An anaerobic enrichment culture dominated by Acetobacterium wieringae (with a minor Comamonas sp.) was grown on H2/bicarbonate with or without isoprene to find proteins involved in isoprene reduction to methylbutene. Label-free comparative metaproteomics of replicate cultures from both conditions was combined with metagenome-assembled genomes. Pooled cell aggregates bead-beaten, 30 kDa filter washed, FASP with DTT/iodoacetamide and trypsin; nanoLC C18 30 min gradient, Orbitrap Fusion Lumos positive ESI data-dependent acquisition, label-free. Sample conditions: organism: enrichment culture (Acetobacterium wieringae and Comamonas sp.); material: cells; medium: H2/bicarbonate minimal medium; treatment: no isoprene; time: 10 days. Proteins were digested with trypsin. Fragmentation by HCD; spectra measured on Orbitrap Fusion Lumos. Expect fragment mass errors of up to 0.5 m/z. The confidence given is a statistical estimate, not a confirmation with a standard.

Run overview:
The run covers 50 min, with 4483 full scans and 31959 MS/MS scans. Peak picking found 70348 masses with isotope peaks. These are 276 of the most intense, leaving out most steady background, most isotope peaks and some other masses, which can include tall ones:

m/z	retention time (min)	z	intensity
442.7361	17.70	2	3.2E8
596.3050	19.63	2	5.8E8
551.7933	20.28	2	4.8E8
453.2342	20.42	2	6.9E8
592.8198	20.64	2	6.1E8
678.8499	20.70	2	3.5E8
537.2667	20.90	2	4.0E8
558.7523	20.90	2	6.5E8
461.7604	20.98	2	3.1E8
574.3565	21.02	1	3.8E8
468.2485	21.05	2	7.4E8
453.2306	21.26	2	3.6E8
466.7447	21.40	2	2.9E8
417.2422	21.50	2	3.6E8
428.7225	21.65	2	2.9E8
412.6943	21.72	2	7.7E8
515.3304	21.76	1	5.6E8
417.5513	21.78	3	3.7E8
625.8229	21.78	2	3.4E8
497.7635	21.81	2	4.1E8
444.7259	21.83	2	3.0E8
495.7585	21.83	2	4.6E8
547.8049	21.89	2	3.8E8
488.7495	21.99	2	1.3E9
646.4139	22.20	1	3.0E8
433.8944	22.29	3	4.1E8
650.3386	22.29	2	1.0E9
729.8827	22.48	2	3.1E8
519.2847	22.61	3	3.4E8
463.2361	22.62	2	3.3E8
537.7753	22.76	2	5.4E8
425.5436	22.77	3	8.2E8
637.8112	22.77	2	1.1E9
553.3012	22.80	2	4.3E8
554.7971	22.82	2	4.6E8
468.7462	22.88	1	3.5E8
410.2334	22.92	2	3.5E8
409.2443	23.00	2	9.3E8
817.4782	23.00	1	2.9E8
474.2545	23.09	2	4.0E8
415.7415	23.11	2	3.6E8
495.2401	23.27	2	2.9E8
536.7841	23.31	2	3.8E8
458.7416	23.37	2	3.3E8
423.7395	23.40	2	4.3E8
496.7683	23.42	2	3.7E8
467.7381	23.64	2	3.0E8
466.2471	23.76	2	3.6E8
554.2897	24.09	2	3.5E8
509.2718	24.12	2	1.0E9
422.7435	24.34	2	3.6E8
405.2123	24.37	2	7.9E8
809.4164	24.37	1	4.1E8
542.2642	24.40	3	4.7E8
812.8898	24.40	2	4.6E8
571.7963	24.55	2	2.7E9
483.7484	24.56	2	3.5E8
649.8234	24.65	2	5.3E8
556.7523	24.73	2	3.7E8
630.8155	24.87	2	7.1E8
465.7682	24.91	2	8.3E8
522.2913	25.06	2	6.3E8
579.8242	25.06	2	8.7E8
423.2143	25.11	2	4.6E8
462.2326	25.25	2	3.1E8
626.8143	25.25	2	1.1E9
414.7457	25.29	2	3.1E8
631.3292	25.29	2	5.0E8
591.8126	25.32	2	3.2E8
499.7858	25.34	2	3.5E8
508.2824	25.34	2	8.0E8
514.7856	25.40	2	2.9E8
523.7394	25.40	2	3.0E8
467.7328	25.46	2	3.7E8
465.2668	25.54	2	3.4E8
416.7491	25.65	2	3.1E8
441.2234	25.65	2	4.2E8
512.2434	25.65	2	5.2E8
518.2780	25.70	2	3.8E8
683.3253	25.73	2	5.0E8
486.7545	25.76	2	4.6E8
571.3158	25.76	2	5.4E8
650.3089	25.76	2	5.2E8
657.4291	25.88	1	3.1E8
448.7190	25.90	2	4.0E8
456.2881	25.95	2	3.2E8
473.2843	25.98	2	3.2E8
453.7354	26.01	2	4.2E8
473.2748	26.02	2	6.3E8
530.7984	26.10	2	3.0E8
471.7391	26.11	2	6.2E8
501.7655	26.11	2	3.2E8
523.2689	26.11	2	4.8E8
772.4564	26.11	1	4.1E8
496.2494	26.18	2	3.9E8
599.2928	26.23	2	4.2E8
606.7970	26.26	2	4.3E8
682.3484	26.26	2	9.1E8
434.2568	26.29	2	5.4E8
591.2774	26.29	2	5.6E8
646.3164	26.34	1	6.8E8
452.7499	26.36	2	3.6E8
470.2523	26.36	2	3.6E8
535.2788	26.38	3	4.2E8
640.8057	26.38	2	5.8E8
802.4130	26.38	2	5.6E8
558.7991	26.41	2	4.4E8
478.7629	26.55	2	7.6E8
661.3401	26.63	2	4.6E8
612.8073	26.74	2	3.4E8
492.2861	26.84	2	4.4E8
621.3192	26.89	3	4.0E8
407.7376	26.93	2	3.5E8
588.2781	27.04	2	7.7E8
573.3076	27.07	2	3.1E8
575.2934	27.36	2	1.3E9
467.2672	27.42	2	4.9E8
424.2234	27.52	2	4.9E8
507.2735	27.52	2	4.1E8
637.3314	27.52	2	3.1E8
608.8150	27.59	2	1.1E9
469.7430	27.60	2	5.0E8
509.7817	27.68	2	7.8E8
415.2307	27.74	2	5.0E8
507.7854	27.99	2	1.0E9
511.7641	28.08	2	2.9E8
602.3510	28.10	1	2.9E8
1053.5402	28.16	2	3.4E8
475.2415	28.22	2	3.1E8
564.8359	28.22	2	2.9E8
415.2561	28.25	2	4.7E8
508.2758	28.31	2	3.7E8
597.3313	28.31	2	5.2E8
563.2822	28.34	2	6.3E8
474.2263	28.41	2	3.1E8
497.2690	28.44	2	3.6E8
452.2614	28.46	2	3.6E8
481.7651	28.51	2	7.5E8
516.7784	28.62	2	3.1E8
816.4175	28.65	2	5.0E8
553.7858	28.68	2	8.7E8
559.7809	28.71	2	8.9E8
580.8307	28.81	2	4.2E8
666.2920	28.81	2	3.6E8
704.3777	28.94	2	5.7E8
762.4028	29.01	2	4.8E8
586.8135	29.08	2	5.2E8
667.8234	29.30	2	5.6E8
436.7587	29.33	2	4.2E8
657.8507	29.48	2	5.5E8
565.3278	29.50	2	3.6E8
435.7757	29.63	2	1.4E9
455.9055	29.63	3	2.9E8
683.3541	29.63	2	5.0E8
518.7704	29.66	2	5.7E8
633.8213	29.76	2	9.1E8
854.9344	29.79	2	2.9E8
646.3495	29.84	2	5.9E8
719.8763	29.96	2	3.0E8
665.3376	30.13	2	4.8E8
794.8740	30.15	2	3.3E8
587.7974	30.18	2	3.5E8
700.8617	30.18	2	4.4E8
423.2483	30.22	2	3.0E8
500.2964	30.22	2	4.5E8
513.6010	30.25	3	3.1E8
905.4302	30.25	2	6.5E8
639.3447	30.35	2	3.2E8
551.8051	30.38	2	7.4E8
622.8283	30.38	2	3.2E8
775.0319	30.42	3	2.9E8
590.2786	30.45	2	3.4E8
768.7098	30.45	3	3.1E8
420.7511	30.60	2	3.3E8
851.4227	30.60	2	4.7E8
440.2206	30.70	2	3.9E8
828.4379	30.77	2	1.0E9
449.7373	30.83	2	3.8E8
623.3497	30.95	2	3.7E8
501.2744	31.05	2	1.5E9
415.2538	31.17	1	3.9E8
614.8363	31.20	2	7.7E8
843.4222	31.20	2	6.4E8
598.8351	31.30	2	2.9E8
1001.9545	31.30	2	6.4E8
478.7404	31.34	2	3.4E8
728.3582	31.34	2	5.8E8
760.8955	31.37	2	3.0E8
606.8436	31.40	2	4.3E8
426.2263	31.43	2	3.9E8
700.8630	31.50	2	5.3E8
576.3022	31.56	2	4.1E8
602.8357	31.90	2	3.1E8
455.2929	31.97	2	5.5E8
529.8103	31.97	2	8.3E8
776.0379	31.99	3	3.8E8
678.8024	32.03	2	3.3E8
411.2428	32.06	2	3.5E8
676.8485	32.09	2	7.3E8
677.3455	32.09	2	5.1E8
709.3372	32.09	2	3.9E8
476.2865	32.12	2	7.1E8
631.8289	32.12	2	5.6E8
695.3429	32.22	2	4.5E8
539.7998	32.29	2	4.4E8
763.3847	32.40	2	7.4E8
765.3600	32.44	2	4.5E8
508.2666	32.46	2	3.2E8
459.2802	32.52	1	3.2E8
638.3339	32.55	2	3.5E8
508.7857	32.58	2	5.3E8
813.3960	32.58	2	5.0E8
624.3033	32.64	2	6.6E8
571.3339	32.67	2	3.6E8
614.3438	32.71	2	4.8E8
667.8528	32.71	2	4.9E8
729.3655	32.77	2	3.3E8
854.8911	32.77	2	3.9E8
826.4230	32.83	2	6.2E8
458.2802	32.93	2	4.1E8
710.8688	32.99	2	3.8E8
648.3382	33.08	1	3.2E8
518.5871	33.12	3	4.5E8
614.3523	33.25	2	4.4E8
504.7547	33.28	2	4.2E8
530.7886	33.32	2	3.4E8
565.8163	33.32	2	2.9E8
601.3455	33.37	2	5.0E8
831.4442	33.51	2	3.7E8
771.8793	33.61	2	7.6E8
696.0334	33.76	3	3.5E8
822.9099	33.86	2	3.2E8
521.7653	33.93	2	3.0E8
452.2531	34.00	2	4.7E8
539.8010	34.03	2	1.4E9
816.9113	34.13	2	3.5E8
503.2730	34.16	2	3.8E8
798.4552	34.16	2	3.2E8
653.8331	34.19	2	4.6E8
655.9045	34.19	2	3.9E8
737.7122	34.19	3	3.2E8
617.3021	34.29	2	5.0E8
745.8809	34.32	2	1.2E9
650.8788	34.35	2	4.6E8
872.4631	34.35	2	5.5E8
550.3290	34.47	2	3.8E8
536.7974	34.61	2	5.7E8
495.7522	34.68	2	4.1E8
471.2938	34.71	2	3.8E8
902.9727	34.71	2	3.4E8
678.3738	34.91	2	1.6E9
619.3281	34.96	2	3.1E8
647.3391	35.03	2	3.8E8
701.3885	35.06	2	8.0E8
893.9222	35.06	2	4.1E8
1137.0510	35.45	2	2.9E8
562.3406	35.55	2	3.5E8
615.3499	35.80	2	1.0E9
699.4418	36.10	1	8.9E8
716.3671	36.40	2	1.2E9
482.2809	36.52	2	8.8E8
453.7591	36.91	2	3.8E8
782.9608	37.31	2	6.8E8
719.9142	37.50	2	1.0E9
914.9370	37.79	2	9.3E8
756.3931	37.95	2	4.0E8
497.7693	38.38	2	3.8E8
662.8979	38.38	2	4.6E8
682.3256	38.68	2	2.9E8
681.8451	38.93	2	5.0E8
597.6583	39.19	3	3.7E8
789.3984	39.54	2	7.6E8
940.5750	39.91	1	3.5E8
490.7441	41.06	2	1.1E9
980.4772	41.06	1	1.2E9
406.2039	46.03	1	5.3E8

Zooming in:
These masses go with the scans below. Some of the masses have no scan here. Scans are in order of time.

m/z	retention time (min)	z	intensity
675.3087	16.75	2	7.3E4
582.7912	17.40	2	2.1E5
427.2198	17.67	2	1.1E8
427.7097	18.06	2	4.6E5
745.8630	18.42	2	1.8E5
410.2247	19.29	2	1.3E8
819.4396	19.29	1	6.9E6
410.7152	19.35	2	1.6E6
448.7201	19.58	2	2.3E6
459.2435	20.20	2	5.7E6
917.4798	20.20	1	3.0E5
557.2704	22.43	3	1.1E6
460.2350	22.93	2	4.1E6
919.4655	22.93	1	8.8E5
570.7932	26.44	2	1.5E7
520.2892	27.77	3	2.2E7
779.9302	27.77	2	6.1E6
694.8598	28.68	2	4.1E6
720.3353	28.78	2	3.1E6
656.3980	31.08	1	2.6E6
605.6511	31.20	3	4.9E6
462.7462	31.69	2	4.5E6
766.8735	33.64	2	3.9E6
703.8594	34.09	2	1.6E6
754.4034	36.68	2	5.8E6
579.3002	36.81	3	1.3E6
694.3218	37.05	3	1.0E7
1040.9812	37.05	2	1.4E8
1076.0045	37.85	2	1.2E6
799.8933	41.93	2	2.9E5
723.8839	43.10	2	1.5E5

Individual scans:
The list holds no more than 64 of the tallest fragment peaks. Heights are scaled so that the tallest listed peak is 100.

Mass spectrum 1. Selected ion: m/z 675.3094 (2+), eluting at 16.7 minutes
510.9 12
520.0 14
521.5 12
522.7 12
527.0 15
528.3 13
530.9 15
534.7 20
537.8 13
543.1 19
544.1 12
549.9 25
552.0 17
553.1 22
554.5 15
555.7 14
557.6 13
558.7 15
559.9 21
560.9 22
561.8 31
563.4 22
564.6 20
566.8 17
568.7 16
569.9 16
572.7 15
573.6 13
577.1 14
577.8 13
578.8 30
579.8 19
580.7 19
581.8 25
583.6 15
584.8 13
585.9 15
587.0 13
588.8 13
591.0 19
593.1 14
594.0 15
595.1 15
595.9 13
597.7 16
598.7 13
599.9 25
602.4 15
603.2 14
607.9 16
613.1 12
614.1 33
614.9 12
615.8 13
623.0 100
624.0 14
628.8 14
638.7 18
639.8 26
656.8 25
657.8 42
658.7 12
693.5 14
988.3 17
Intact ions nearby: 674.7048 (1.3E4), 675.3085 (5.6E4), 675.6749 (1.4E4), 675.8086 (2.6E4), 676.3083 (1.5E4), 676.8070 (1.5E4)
Leading candidate: no peptide assigned

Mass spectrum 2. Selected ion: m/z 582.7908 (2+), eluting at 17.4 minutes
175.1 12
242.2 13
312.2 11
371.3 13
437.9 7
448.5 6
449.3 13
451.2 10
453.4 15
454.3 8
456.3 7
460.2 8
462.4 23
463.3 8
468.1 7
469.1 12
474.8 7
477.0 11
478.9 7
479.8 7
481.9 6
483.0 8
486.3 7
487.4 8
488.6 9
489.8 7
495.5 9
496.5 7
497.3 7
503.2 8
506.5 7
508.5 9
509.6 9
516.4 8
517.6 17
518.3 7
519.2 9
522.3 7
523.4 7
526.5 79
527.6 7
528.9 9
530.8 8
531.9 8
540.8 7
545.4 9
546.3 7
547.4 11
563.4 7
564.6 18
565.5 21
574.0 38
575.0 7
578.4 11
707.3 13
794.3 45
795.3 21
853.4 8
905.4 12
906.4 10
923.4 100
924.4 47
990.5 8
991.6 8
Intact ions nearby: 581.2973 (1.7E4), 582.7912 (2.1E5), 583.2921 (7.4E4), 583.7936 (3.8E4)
Leading candidate: LKESEEHHR 0.99
Fragment assignments:
175.1: y1
242.2: b2
312.2: y2
371.3: b3
449.3: y3
453.4: y7-H2O²⁺
462.4: y7²⁺
526.5: y8²⁺
574.0: precursor-H2O²⁺
578.4: y4
707.3: y5
794.3: y6
795.3: y6 iso1
853.4: b7
905.4: y7-H2O
923.4: y7
924.4: y7 iso1
990.5: b8

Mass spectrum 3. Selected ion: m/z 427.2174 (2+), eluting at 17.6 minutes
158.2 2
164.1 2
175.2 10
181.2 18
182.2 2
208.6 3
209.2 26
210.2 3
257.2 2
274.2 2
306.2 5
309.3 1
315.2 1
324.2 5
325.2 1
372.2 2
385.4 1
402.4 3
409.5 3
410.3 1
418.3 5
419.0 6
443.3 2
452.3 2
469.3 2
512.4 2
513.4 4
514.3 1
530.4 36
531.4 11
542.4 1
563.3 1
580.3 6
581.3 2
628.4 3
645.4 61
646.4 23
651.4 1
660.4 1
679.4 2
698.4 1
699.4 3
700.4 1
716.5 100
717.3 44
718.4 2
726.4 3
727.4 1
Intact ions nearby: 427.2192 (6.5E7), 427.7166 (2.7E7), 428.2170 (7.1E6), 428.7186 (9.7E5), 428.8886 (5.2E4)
Leading candidate: HADQQVR 0.99
Fragment assignments:
158.2: y1-NH3
175.2: y1
181.2: a2
209.2: b2
257.2: y2-NH3
274.2: y2
306.2: b3-H2O
324.2: b3
402.4: y3
418.3: precursor-H2O²⁺
452.3: b4
512.4: y4-H2O
513.4: y4-NH3
514.3: y4-NH3 iso1
530.4: y4
531.4: y4 iso1
580.3: b5
581.3: b5 iso1
628.4: y5-NH3
645.4: y5
646.4: y5 iso1
679.4: b6
699.4: y6-NH3
700.4: y6-NH3 iso1
716.5: y6
717.3: y6 iso1

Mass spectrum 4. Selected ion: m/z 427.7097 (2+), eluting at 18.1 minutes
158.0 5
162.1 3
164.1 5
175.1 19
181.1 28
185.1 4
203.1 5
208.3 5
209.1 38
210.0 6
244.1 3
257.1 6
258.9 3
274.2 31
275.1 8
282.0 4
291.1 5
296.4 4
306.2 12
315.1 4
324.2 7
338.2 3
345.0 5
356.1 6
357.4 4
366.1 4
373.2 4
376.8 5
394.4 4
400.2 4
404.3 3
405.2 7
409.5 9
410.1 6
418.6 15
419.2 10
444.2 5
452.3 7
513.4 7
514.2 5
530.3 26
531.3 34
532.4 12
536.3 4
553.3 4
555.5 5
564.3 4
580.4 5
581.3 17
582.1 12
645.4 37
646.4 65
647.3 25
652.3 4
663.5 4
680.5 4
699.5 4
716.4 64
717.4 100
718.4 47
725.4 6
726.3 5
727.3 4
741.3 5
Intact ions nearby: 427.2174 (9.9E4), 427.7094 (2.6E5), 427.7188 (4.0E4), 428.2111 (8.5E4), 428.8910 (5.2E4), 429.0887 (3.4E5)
Against scan 3, this peptide measures about 0.98 Da heavier. Recurring here: that scan's b2, b3, b4, y1 and y2.
Leading candidate: HADQQ(+0.98)VR 0.95
Fragment assignments:
175.1: y1
181.1: a2
209.1: b2
274.2: y2
306.2: b3-H2O
324.2: b3
418.6: precursor-H2O²⁺
452.3: b4
531.3: y4
532.4: y4 iso1
553.3: a5
564.3: b5-NH3
581.3: b5
646.4: y5
647.3: y5 iso1
699.5: y6-H2O
717.4: y6
718.4: y6 iso1

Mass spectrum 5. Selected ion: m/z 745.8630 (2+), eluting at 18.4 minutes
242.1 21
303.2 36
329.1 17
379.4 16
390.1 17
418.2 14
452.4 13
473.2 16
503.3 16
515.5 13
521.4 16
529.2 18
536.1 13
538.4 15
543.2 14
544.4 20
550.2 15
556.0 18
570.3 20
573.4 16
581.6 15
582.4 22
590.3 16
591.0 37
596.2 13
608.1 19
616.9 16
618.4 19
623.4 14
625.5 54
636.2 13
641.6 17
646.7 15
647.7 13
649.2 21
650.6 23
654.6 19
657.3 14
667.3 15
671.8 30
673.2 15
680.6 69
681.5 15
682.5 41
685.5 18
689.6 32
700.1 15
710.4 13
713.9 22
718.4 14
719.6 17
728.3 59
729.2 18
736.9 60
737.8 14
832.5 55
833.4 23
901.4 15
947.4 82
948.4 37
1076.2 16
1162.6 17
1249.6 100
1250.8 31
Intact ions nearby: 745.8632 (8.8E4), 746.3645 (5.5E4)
Leading candidate: IQSSKN(+0.98)NQSAEQR 0.70 or IQSSKNN(+0.98)QSAEQR 0.20 or IQSSKNNQ(+0.98)SAEQR 0.05
Fragment assignments for the first candidate:
242.1: b2
303.2: y2
329.1: b3
503.3: y4
538.4: y9²⁺
544.4: b5
590.3: y5
625.5: y11²⁺
689.6: y12²⁺
718.4: y6
736.9: precursor-H2O²⁺
832.5: y7
833.4: y7 iso1
901.4: b8
947.4: y8
948.4: y8 iso1
1162.6: y10
1249.6: y11
1250.8: y11 iso1

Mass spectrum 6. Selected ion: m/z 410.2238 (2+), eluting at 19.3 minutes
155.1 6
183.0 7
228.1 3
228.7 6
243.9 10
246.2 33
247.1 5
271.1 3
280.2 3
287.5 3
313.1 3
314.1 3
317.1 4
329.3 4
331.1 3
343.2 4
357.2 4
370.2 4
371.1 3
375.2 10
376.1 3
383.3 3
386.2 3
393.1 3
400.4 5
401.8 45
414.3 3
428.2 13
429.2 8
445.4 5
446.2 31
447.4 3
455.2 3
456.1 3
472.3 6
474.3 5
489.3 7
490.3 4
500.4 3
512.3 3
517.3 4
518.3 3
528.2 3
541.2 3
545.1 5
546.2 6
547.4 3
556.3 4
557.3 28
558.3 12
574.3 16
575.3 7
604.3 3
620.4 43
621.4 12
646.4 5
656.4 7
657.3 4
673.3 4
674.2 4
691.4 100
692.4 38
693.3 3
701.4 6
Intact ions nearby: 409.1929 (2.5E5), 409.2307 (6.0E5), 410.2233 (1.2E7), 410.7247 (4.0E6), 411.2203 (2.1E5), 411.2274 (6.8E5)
Leading candidate: KAMNEVK 0.99
Fragment assignments:
246.2: y2
313.1: b3-H2O
357.2: y3-H2O
375.2: y3
376.1: y3 iso1
428.2: b4-NH3
472.3: y4-NH3
489.3: y4
556.3: b5-H2O
557.3: b5-NH3
558.3: b5-NH3 iso1
574.3: b5
575.3: b5 iso1
620.4: y5
621.4: y5 iso1
656.4: b6-NH3
691.4: y6
692.4: y6 iso1

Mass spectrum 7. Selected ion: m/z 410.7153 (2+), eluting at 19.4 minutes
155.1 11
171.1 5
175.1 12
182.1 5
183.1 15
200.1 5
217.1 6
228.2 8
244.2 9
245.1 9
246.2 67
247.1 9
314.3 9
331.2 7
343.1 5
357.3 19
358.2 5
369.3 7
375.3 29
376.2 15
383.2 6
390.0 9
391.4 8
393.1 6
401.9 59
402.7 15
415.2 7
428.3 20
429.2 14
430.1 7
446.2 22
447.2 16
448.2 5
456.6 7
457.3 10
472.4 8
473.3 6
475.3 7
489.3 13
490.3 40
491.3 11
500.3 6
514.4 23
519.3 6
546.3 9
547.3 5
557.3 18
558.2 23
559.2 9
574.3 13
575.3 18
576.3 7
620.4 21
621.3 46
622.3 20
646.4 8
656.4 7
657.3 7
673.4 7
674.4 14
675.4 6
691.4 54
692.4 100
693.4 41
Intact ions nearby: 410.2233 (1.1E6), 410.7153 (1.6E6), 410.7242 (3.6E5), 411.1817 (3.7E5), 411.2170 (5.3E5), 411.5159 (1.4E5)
Leading candidate: KAMN(+0.98)EVK 0.99
Fragment assignments:
182.1: b2-H2O
183.1: b2-NH3
200.1: b2
228.2: y2-H2O
246.2: y2
314.3: b3-NH3
331.2: b3
357.3: y3-H2O
375.3: y3
401.9: precursor-H2O²⁺
428.3: b4-H2O
446.2: b4
490.3: y4
491.3: y4 iso1
557.3: b5-H2O
558.2: b5-NH3
559.2: b5-NH3 iso1
575.3: b5
576.3: b5 iso1
621.3: y5
622.3: y5 iso1
646.4: a6
656.4: b6-H2O
674.4: b6
692.4: y6
693.4: y6 iso1

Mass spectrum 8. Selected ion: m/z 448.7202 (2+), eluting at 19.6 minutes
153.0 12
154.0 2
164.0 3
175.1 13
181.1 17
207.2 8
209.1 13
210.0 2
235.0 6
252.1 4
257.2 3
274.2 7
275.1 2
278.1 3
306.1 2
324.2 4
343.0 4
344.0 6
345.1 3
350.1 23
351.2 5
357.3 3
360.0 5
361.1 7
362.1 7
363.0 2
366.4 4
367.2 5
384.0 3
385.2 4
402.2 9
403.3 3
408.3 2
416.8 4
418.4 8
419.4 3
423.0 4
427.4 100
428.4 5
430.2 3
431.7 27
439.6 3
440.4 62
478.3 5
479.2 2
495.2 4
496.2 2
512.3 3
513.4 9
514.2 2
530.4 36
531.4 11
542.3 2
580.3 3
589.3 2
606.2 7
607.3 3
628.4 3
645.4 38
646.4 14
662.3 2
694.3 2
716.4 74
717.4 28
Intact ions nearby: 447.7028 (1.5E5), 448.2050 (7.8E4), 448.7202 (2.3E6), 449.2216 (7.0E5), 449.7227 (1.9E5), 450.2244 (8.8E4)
Against scan 3, this peptide measures about 43.01 Da heavier. Recurring here: that scan's y1, y2, y3, y4, y5 and y6. Moved by the same mass: that scan's b2 to 252.1, b3 to 367.2, b4 to 495.2.
Leading candidate: (+43.01)-HADQQVR 0.90
Fragment assignments:
153.0: a1
175.1: y1
181.1: b1
252.1: b2
257.2: y2-NH3
274.2: y2
367.2: b3
385.2: y3-NH3
402.2: y3
403.3: y3 iso1
478.3: b4-NH3
479.2: b4-NH3 iso1
495.2: b4
513.4: y4-NH3
514.2: y4-NH3 iso1
530.4: y4
531.4: y4 iso1
606.2: b5-NH3
607.3: b5-NH3 iso1
628.4: y5-NH3
645.4: y5
646.4: y5 iso1
716.4: y6
717.4: y6 iso1

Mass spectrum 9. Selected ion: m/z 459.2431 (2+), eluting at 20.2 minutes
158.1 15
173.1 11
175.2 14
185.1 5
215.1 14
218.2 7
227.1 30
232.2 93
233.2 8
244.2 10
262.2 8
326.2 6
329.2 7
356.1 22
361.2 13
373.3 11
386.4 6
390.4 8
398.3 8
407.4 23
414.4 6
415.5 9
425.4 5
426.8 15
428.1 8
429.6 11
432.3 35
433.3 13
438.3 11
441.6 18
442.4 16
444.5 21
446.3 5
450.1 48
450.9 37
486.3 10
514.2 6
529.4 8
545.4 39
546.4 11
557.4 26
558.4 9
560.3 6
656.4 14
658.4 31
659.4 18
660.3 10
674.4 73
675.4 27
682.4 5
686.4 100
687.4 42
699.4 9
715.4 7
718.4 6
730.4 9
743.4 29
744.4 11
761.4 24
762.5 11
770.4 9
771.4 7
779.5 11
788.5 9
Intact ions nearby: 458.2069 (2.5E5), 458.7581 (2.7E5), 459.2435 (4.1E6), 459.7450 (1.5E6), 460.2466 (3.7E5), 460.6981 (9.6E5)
Leading candidate: SRELAEGR 0.99
Fragment assignments:
158.1: y1-NH3
175.2: y1
215.1: y2-NH3
227.1: b2-NH3
232.2: y2
244.2: b2
356.1: b3-NH3
361.2: y3
373.3: b3
432.3: y4
433.3: y4 iso1
450.1: precursor-H2O²⁺
486.3: b4
529.4: a5
545.4: y5
546.4: y5 iso1
557.4: b5
558.4: b5 iso1
656.4: y6-H2O
674.4: y6
675.4: y6 iso1
686.4: b6
687.4: b6 iso1
715.4: a7
743.4: b7
744.4: b7 iso1

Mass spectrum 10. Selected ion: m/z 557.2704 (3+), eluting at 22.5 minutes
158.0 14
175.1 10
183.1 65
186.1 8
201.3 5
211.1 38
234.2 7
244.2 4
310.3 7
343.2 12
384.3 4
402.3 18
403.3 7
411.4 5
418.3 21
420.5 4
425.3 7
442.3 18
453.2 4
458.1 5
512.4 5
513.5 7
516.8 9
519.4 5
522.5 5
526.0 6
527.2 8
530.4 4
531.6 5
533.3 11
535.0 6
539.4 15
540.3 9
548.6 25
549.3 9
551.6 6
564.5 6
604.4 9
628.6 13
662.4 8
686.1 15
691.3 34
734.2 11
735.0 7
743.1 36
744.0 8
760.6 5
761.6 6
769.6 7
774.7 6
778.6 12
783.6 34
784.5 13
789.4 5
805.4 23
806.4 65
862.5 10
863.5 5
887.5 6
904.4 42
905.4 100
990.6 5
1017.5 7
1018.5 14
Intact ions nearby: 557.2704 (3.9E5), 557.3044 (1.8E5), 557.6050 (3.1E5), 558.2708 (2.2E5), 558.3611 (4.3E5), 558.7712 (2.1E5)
Leading candidate: NANDAGHKTVEMPASK 0.99
Fragment assignments:
158.0: a2
186.1: b2
234.2: y2
384.3: y4-H2O
402.3: y4
403.3: y4 iso1
533.3: y5
564.5: y10²⁺
628.6: y12²⁺
686.1: y13²⁺
743.1: y14²⁺
778.6: y15²⁺
862.5: y8
863.5: y8 iso1
990.6: y9

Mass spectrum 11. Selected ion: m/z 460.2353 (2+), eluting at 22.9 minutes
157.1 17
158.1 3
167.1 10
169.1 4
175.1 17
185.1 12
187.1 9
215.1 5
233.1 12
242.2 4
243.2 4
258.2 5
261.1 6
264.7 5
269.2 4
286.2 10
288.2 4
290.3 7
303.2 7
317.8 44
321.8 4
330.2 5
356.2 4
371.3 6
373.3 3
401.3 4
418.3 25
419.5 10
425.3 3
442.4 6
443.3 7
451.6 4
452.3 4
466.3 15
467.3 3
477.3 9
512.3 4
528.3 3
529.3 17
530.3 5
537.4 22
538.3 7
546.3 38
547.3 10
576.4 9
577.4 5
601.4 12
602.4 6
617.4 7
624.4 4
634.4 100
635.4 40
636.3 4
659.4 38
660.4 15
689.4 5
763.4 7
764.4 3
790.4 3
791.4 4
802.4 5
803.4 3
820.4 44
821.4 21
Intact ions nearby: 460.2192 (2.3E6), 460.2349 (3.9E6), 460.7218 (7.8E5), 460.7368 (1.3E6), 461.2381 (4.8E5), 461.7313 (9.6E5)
Leading candidate: VGEPAYQR 0.99
Fragment assignments:
157.1: b2
175.1: y1
258.2: a3
286.2: b3
303.2: y2
317.8: y5²⁺
466.3: y3
467.3: y3 iso1
537.4: y4
538.3: y4 iso1
634.4: y5
635.4: y5 iso1
763.4: y6
764.4: y6 iso1
802.4: y7-H2O
820.4: y7
821.4: y7 iso1

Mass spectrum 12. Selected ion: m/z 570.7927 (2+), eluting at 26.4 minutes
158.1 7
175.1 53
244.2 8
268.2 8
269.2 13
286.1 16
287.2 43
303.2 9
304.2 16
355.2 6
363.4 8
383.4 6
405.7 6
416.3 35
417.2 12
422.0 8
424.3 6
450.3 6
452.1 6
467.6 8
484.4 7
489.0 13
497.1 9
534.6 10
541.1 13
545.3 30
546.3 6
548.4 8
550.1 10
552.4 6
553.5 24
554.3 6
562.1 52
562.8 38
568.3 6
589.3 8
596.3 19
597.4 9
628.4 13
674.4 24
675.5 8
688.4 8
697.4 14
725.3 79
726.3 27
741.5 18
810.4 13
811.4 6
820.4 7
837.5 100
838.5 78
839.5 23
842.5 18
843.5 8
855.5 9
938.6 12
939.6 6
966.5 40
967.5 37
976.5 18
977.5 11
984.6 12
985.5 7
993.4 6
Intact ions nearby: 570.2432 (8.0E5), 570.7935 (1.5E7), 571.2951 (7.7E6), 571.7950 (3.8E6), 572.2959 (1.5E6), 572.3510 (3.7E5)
Leading candidate: FRYEEIQR 0.99
Fragment assignments:
158.1: y1-NH3
175.1: y1
286.1: b2-H2O or y2-NH3
287.2: b2-NH3
303.2: y2
304.2: b2
416.3: y3
417.2: y3 iso1
450.3: b3-NH3
545.3: y4
546.3: y4 iso1
562.1: precursor-H2O²⁺
568.3: a4
596.3: b4
597.4: b4 iso1
674.4: y5
675.5: y5 iso1
697.4: a5
725.3: b5
726.3: b5 iso1
810.4: a6
837.5: y6
966.5: b7
976.5: y7-NH3
977.5: y7-NH3 iso1

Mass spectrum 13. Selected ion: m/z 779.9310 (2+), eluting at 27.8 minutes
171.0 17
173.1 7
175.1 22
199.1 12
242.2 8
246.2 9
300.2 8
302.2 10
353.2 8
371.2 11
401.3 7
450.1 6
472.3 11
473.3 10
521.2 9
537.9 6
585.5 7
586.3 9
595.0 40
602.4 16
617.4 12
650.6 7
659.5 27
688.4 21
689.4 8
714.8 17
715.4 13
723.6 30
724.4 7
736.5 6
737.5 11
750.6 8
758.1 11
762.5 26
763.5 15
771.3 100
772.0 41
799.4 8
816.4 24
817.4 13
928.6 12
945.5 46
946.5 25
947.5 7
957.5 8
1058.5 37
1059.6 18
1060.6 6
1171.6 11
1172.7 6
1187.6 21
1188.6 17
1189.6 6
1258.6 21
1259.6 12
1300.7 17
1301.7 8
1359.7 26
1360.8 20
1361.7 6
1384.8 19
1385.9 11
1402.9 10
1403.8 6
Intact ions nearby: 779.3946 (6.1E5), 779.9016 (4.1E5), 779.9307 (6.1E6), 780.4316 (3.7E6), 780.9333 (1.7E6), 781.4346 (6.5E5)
Leading candidate: IKENETLESALRR 0.99
Fragment assignments:
175.1: y1
242.2: b2
353.2: b3-H2O
371.2: b3
537.9: y9²⁺
586.3: a5
595.0: y10²⁺
602.4: y5
650.6: y11-H2O²⁺
659.5: y11²⁺
715.4: b6
723.6: y12²⁺
771.3: precursor-H2O²⁺
928.6: y8-NH3
945.5: y8
946.5: y8 iso1
957.5: b8
1171.6: y10-NH3
1172.7: y10-NH3 iso1
1188.6: y10
1189.6: y10 iso1
1300.7: y11-NH3
1301.7: y11-NH3 iso1
1384.8: b12
1385.9: b12 iso1

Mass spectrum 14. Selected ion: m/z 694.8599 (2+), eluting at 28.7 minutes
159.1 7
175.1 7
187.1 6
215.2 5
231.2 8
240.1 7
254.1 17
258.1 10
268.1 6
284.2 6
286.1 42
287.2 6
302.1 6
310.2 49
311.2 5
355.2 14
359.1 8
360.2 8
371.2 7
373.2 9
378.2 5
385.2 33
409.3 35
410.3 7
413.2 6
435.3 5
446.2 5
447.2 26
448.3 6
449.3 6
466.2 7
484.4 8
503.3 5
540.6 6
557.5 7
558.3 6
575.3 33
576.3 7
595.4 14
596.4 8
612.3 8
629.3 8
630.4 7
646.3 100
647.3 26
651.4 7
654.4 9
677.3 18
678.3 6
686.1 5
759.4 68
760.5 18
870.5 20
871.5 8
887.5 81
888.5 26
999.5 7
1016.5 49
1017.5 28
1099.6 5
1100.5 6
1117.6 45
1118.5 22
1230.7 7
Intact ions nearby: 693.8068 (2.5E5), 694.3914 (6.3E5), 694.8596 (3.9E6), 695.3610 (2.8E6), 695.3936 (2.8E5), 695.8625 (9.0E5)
Leading candidate: ASLTEQLAQSNAR 0.99
Fragment assignments:
159.1: b2
175.1: y1
254.1: b3-H2O
355.2: b4-H2O
360.2: y3
373.2: b4
447.2: y4
448.3: y4 iso1
484.4: b5-H2O
575.3: y5
576.3: y5 iso1
612.3: b6-H2O
629.3: y6-NH3
630.4: b6
646.3: y6
647.3: y6 iso1
759.4: y7
760.5: y7 iso1
870.5: y8-NH3
871.5: y8-NH3 iso1
887.5: y8
888.5: y8 iso1
999.5: y9-NH3
1016.5: y9
1017.5: y9 iso1
1099.6: y10-H2O
1100.5: y10-NH3
1117.6: y10
1118.5: y10 iso1
1230.7: y11

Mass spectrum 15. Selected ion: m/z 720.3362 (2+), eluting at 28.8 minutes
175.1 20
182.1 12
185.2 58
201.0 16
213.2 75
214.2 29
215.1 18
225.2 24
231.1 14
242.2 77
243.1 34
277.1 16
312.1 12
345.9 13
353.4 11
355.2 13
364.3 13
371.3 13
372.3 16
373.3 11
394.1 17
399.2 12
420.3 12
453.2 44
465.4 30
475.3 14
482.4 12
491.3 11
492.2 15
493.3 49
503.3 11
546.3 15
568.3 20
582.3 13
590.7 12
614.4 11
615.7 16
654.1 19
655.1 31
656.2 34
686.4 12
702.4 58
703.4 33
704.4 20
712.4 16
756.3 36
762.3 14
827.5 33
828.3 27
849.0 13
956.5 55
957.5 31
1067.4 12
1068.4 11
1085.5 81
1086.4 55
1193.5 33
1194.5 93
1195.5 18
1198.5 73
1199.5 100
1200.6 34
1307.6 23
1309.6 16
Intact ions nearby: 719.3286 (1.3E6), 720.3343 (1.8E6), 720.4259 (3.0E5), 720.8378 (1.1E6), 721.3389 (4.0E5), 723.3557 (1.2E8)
Leading candidate: IQIEEATSDYDR 0.99
Fragment assignments:
175.1: y1
225.2: b2-NH3
242.2: b2
355.2: b3
453.2: y3
568.3: y4
655.1: y5
756.3: y6
827.5: y7
956.5: y8
957.5: y8 iso1
1067.4: y9-H2O
1085.5: y9
1086.4: y9 iso1
1198.5: y10
1309.6: y11-NH3

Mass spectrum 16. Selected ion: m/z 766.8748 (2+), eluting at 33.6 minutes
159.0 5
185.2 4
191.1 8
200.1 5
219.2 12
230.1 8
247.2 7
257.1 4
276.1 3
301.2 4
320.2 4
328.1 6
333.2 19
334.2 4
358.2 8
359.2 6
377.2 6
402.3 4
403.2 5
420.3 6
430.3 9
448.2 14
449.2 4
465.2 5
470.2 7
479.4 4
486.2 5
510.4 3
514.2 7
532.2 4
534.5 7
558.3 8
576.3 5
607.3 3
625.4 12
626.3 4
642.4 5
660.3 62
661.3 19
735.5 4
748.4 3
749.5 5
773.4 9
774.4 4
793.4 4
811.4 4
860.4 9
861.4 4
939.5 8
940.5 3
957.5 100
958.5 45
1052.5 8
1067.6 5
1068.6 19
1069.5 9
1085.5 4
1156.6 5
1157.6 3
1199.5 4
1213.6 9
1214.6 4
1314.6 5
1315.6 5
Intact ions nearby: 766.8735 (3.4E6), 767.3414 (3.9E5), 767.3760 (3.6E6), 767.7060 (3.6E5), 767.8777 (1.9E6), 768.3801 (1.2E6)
Leading candidate: FATGAQPSLPDDWK 0.99
Fragment assignments:
159.0: immonium W
191.1: a2
219.2: b2
320.2: b3
333.2: y2
377.2: b4
420.3: a5
430.3: b5-H2O or y3-H2O
448.2: y3 or b5
479.4: y8²⁺
558.3: b6-H2O
576.3: b6
607.3: y11²⁺
642.4: y5-H2O
660.3: y5
661.3: y5 iso1
773.4: y6
774.4: y6 iso1
860.4: y7
861.4: y7 iso1
939.5: y8-H2O
957.5: y8
958.5: y8 iso1
1068.6: b11-NH3 or y9-NH3
1156.6: y10
1157.6: y10 iso1
1213.6: y11
1214.6: y11 iso1
1314.6: y12
1315.6: y12 iso1

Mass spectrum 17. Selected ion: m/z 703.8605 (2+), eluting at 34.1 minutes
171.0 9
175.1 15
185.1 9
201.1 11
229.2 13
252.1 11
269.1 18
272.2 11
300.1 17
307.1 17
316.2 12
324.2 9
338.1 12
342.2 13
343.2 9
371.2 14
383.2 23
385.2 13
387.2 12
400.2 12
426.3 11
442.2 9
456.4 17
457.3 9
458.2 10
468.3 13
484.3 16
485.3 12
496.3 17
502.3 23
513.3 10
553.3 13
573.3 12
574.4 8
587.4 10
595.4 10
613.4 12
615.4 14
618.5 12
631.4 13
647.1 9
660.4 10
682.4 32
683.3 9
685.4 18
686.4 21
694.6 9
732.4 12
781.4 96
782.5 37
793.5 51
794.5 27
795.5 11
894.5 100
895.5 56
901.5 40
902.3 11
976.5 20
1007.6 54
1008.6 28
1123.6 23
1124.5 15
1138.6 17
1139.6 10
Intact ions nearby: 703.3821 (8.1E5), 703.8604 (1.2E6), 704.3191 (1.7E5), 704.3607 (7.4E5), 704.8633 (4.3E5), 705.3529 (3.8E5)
Leading candidate: NGPMLIVENTYR 0.99
Fragment assignments:
175.1: y1
252.1: b3-NH3
269.1: b3
338.1: y2
383.2: b4-NH3
400.2: b4
496.3: b5-NH3
513.3: b5
553.3: y4
618.5: y10²⁺
682.4: y5
683.3: y5 iso1
781.4: y6
782.5: y6 iso1
894.5: y7
895.5: y7 iso1
1007.6: y8
1008.6: y8 iso1
1138.6: y9
1139.6: y9 iso1

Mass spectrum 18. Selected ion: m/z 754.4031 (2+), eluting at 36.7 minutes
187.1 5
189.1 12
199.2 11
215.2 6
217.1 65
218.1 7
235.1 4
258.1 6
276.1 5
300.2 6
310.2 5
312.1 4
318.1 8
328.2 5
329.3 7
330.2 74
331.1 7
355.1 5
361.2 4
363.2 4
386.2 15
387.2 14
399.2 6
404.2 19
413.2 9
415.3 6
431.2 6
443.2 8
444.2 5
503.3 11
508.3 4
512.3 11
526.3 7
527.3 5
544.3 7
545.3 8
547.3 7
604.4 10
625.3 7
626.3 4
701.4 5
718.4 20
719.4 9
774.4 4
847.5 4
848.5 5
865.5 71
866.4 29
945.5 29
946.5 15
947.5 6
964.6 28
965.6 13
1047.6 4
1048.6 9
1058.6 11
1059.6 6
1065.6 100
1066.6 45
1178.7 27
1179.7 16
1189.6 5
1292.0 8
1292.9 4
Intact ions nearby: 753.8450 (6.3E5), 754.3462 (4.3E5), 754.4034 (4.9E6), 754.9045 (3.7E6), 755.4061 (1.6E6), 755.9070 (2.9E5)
Leading candidate: SELITVFNTVQEK 0.99
Fragment assignments:
189.1: a2
199.2: b2-H2O
217.1: b2
258.1: y2-H2O
276.1: y2
312.1: b3-H2O
330.2: b3
386.2: y3-H2O
404.2: y3
415.3: a4
443.2: b4
503.3: y4
526.3: b5-H2O
544.3: b5
604.4: y5
625.3: b6-H2O
701.4: y6-NH3
718.4: y6
719.4: y6 iso1
847.5: y7-H2O
848.5: y7-NH3
865.5: y7
866.4: y7 iso1
964.6: y8
965.6: y8 iso1
1047.6: y9-H2O
1048.6: y9-NH3
1065.6: y9
1066.6: y9 iso1
1178.7: y10
1179.7: y10 iso1

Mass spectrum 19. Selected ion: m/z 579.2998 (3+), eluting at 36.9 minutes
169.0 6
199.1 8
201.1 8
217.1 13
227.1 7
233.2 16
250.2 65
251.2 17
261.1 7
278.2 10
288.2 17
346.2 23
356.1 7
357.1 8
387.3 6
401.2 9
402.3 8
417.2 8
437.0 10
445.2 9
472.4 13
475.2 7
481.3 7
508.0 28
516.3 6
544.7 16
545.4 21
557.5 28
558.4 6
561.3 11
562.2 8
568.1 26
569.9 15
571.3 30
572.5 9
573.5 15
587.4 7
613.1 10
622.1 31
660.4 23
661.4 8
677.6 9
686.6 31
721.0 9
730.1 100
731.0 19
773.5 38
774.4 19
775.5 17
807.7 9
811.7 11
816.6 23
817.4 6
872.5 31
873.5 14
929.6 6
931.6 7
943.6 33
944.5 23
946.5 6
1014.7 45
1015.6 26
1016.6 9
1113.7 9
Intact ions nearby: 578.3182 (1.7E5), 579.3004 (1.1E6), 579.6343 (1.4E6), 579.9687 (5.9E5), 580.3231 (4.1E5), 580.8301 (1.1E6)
Leading candidate: NYSEEVAAVIDKEIR 0.99
Fragment assignments:
250.2: a2
261.1: b2-NH3
278.2: b2
288.2: y2
387.3: y6²⁺
417.2: y3
437.0: y7²⁺
472.4: y8²⁺
508.0: y9²⁺
545.4: y4
557.5: y10²⁺
573.5: precursor-H2O³⁺
587.4: b11-H2O²⁺
622.1: y11²⁺
660.4: y5
661.4: y5 iso1
677.6: y12-H2O²⁺
686.6: y12²⁺
721.0: y13-H2O²⁺
730.1: y13²⁺
773.5: y6
774.4: y6 iso1
811.7: y14²⁺
872.5: y7
873.5: y7 iso1
943.6: y8
944.5: y8 iso1
946.5: b9-NH3
1014.7: y9
1015.6: y9 iso1
1113.7: y10

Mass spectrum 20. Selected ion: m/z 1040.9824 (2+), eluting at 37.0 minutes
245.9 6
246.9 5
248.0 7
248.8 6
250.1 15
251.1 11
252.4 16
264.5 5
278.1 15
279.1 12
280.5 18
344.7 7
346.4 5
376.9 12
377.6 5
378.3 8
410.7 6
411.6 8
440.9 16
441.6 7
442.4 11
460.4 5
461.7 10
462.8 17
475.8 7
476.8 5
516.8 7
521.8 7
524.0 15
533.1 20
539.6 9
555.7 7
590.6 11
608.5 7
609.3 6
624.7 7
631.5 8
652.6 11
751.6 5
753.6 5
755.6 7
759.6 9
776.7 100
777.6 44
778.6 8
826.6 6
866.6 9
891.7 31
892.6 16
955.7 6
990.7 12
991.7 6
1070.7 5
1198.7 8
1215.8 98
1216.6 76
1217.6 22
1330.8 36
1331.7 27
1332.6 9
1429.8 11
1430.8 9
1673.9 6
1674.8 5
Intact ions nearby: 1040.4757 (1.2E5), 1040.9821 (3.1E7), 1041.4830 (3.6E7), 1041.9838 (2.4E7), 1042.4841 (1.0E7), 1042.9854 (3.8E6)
Leading candidate: LYMDEVDPQVDPFAAENK 0.90
Fragment assignments:
608.5: y11²⁺
652.6: b5
751.6: b6
759.6: y7-NH3
776.7: y7
777.6: y7 iso1
866.6: b7
891.7: y8
892.6: y8 iso1
990.7: y9
991.7: y9 iso1
1198.7: y11-NH3
1215.8: y11
1330.8: y12
1331.7: y12 iso1
1429.8: y13
1430.8: y13 iso1

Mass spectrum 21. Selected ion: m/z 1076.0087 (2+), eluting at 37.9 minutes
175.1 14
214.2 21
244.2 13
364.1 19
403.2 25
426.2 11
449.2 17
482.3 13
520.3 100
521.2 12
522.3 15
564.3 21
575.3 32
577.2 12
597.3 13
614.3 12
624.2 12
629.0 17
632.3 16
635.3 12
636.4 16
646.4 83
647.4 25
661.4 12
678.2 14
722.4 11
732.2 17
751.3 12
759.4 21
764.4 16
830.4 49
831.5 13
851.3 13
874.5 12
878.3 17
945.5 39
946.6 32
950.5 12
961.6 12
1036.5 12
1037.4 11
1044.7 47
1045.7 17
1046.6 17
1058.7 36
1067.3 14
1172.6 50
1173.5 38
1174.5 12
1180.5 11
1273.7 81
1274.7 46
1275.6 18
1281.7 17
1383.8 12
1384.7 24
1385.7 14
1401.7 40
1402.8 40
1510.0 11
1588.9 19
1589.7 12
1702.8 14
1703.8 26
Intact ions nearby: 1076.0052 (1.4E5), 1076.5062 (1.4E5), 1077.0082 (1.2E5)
Leading candidate: VTTM(+15.99)DWQTQVDAIAGDVER 0.99
Fragment assignments:
175.1: y1
403.2: y3
449.2: b4
564.3: b5
575.3: y5
646.4: y6
647.4: y6 iso1
722.4: a6
759.4: y7
830.4: y8
831.5: y8 iso1
878.3: b7
945.5: y9
961.6: b8-H2O
1044.7: y10
1045.7: y10 iso1
1067.3: precursor-H2O²⁺
1172.6: y11
1173.5: y11 iso1
1273.7: y12
1274.7: y12 iso1
1383.8: y13-H2O
1384.7: y13-NH3
1385.7: y13-NH3 iso1
1401.7: y13
1402.8: y13 iso1
1702.8: y15

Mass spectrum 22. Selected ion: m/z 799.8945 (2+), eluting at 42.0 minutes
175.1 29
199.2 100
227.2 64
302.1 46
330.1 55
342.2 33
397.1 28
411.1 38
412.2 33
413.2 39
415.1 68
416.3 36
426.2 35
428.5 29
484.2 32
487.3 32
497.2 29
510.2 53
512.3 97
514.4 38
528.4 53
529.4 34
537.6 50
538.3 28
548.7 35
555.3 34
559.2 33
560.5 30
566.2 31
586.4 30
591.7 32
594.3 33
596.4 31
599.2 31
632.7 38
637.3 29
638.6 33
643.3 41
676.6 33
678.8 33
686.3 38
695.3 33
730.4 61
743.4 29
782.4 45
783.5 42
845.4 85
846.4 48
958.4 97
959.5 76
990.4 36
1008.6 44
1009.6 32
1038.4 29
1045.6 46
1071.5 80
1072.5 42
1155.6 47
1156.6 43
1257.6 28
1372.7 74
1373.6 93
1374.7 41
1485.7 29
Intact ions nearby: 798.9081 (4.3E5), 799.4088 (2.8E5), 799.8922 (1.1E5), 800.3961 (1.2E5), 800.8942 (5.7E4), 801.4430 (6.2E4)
Leading candidate: LLDGEIIDSMFMSK 0.99
Fragment assignments:
199.2: a2
227.2: b2
342.2: b3
512.3: y4
528.4: b5
643.3: y5
730.4: y6
743.4: y13²⁺
845.4: y7
846.4: y7 iso1
958.4: y8
959.5: y8 iso1
1071.5: y9
1072.5: y9 iso1
1257.6: y11
1372.7: y12
1485.7: y13

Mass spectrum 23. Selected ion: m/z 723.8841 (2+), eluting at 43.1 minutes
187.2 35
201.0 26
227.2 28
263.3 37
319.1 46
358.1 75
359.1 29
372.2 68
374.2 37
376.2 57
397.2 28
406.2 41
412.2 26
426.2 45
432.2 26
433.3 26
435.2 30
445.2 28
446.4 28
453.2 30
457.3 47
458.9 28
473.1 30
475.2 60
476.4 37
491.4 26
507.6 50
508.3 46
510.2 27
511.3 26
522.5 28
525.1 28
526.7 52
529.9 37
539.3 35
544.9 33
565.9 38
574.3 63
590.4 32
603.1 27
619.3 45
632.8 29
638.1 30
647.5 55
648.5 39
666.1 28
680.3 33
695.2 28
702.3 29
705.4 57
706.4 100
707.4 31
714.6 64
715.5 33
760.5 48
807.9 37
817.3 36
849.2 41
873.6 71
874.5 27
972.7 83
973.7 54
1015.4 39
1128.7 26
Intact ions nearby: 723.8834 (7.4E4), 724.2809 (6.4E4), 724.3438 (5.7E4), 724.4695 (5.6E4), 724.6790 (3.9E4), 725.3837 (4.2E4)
Leading candidate: (+43.01)-MGSGVVLLGSALDGK 0.75
Fragment assignments:
319.1: b3 or y3
376.2: b4
432.2: y4
475.2: b5
574.3: b6
590.4: y6
647.5: y7
760.5: y8
873.6: y9
874.5: y9 iso1
972.7: y10
973.7: y10 iso1
1128.7: y12

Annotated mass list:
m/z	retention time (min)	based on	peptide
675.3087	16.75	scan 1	not assigned
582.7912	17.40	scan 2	LKESEEHHR
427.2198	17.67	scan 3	HADQQVR
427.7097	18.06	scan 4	HADQQ(+0.98)VR
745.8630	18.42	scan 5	IQSSKN(+0.98)NQSAEQR (site uncertain)
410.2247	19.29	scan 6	KAMNEVK
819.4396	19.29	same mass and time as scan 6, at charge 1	KAMNEVK
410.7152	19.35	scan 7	KAMN(+0.98)EVK
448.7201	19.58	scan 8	(+43.01)-HADQQVR
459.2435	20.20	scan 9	SRELAEGR
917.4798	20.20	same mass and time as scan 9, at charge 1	SRELAEGR
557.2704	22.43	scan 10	NANDAGHKTVEMPASK
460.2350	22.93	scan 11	VGEPAYQR
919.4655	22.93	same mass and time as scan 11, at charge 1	VGEPAYQR
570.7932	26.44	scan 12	FRYEEIQR
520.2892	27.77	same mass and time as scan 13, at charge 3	IKENETLESALRR
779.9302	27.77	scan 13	IKENETLESALRR
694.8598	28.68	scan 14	ASLTEQLAQSNAR
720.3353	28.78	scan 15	IQIEEATSDYDR
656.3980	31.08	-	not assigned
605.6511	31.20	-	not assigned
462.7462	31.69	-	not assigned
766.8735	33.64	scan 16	FATGAQPSLPDDWK
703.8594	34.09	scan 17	NGPMLIVENTYR
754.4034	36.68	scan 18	SELITVFNTVQEK
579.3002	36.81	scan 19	NYSEEVAAVIDKEIR
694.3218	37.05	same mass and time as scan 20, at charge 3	LYMDEVDPQVDPFAAENK
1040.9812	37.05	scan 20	LYMDEVDPQVDPFAAENK
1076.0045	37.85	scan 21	VTTM(+15.99)DWQTQVDAIAGDVER
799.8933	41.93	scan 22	LLDGEIIDSMFMSK
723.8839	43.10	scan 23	(+43.01)-MGSGVVLLGSALDGK (uncertain)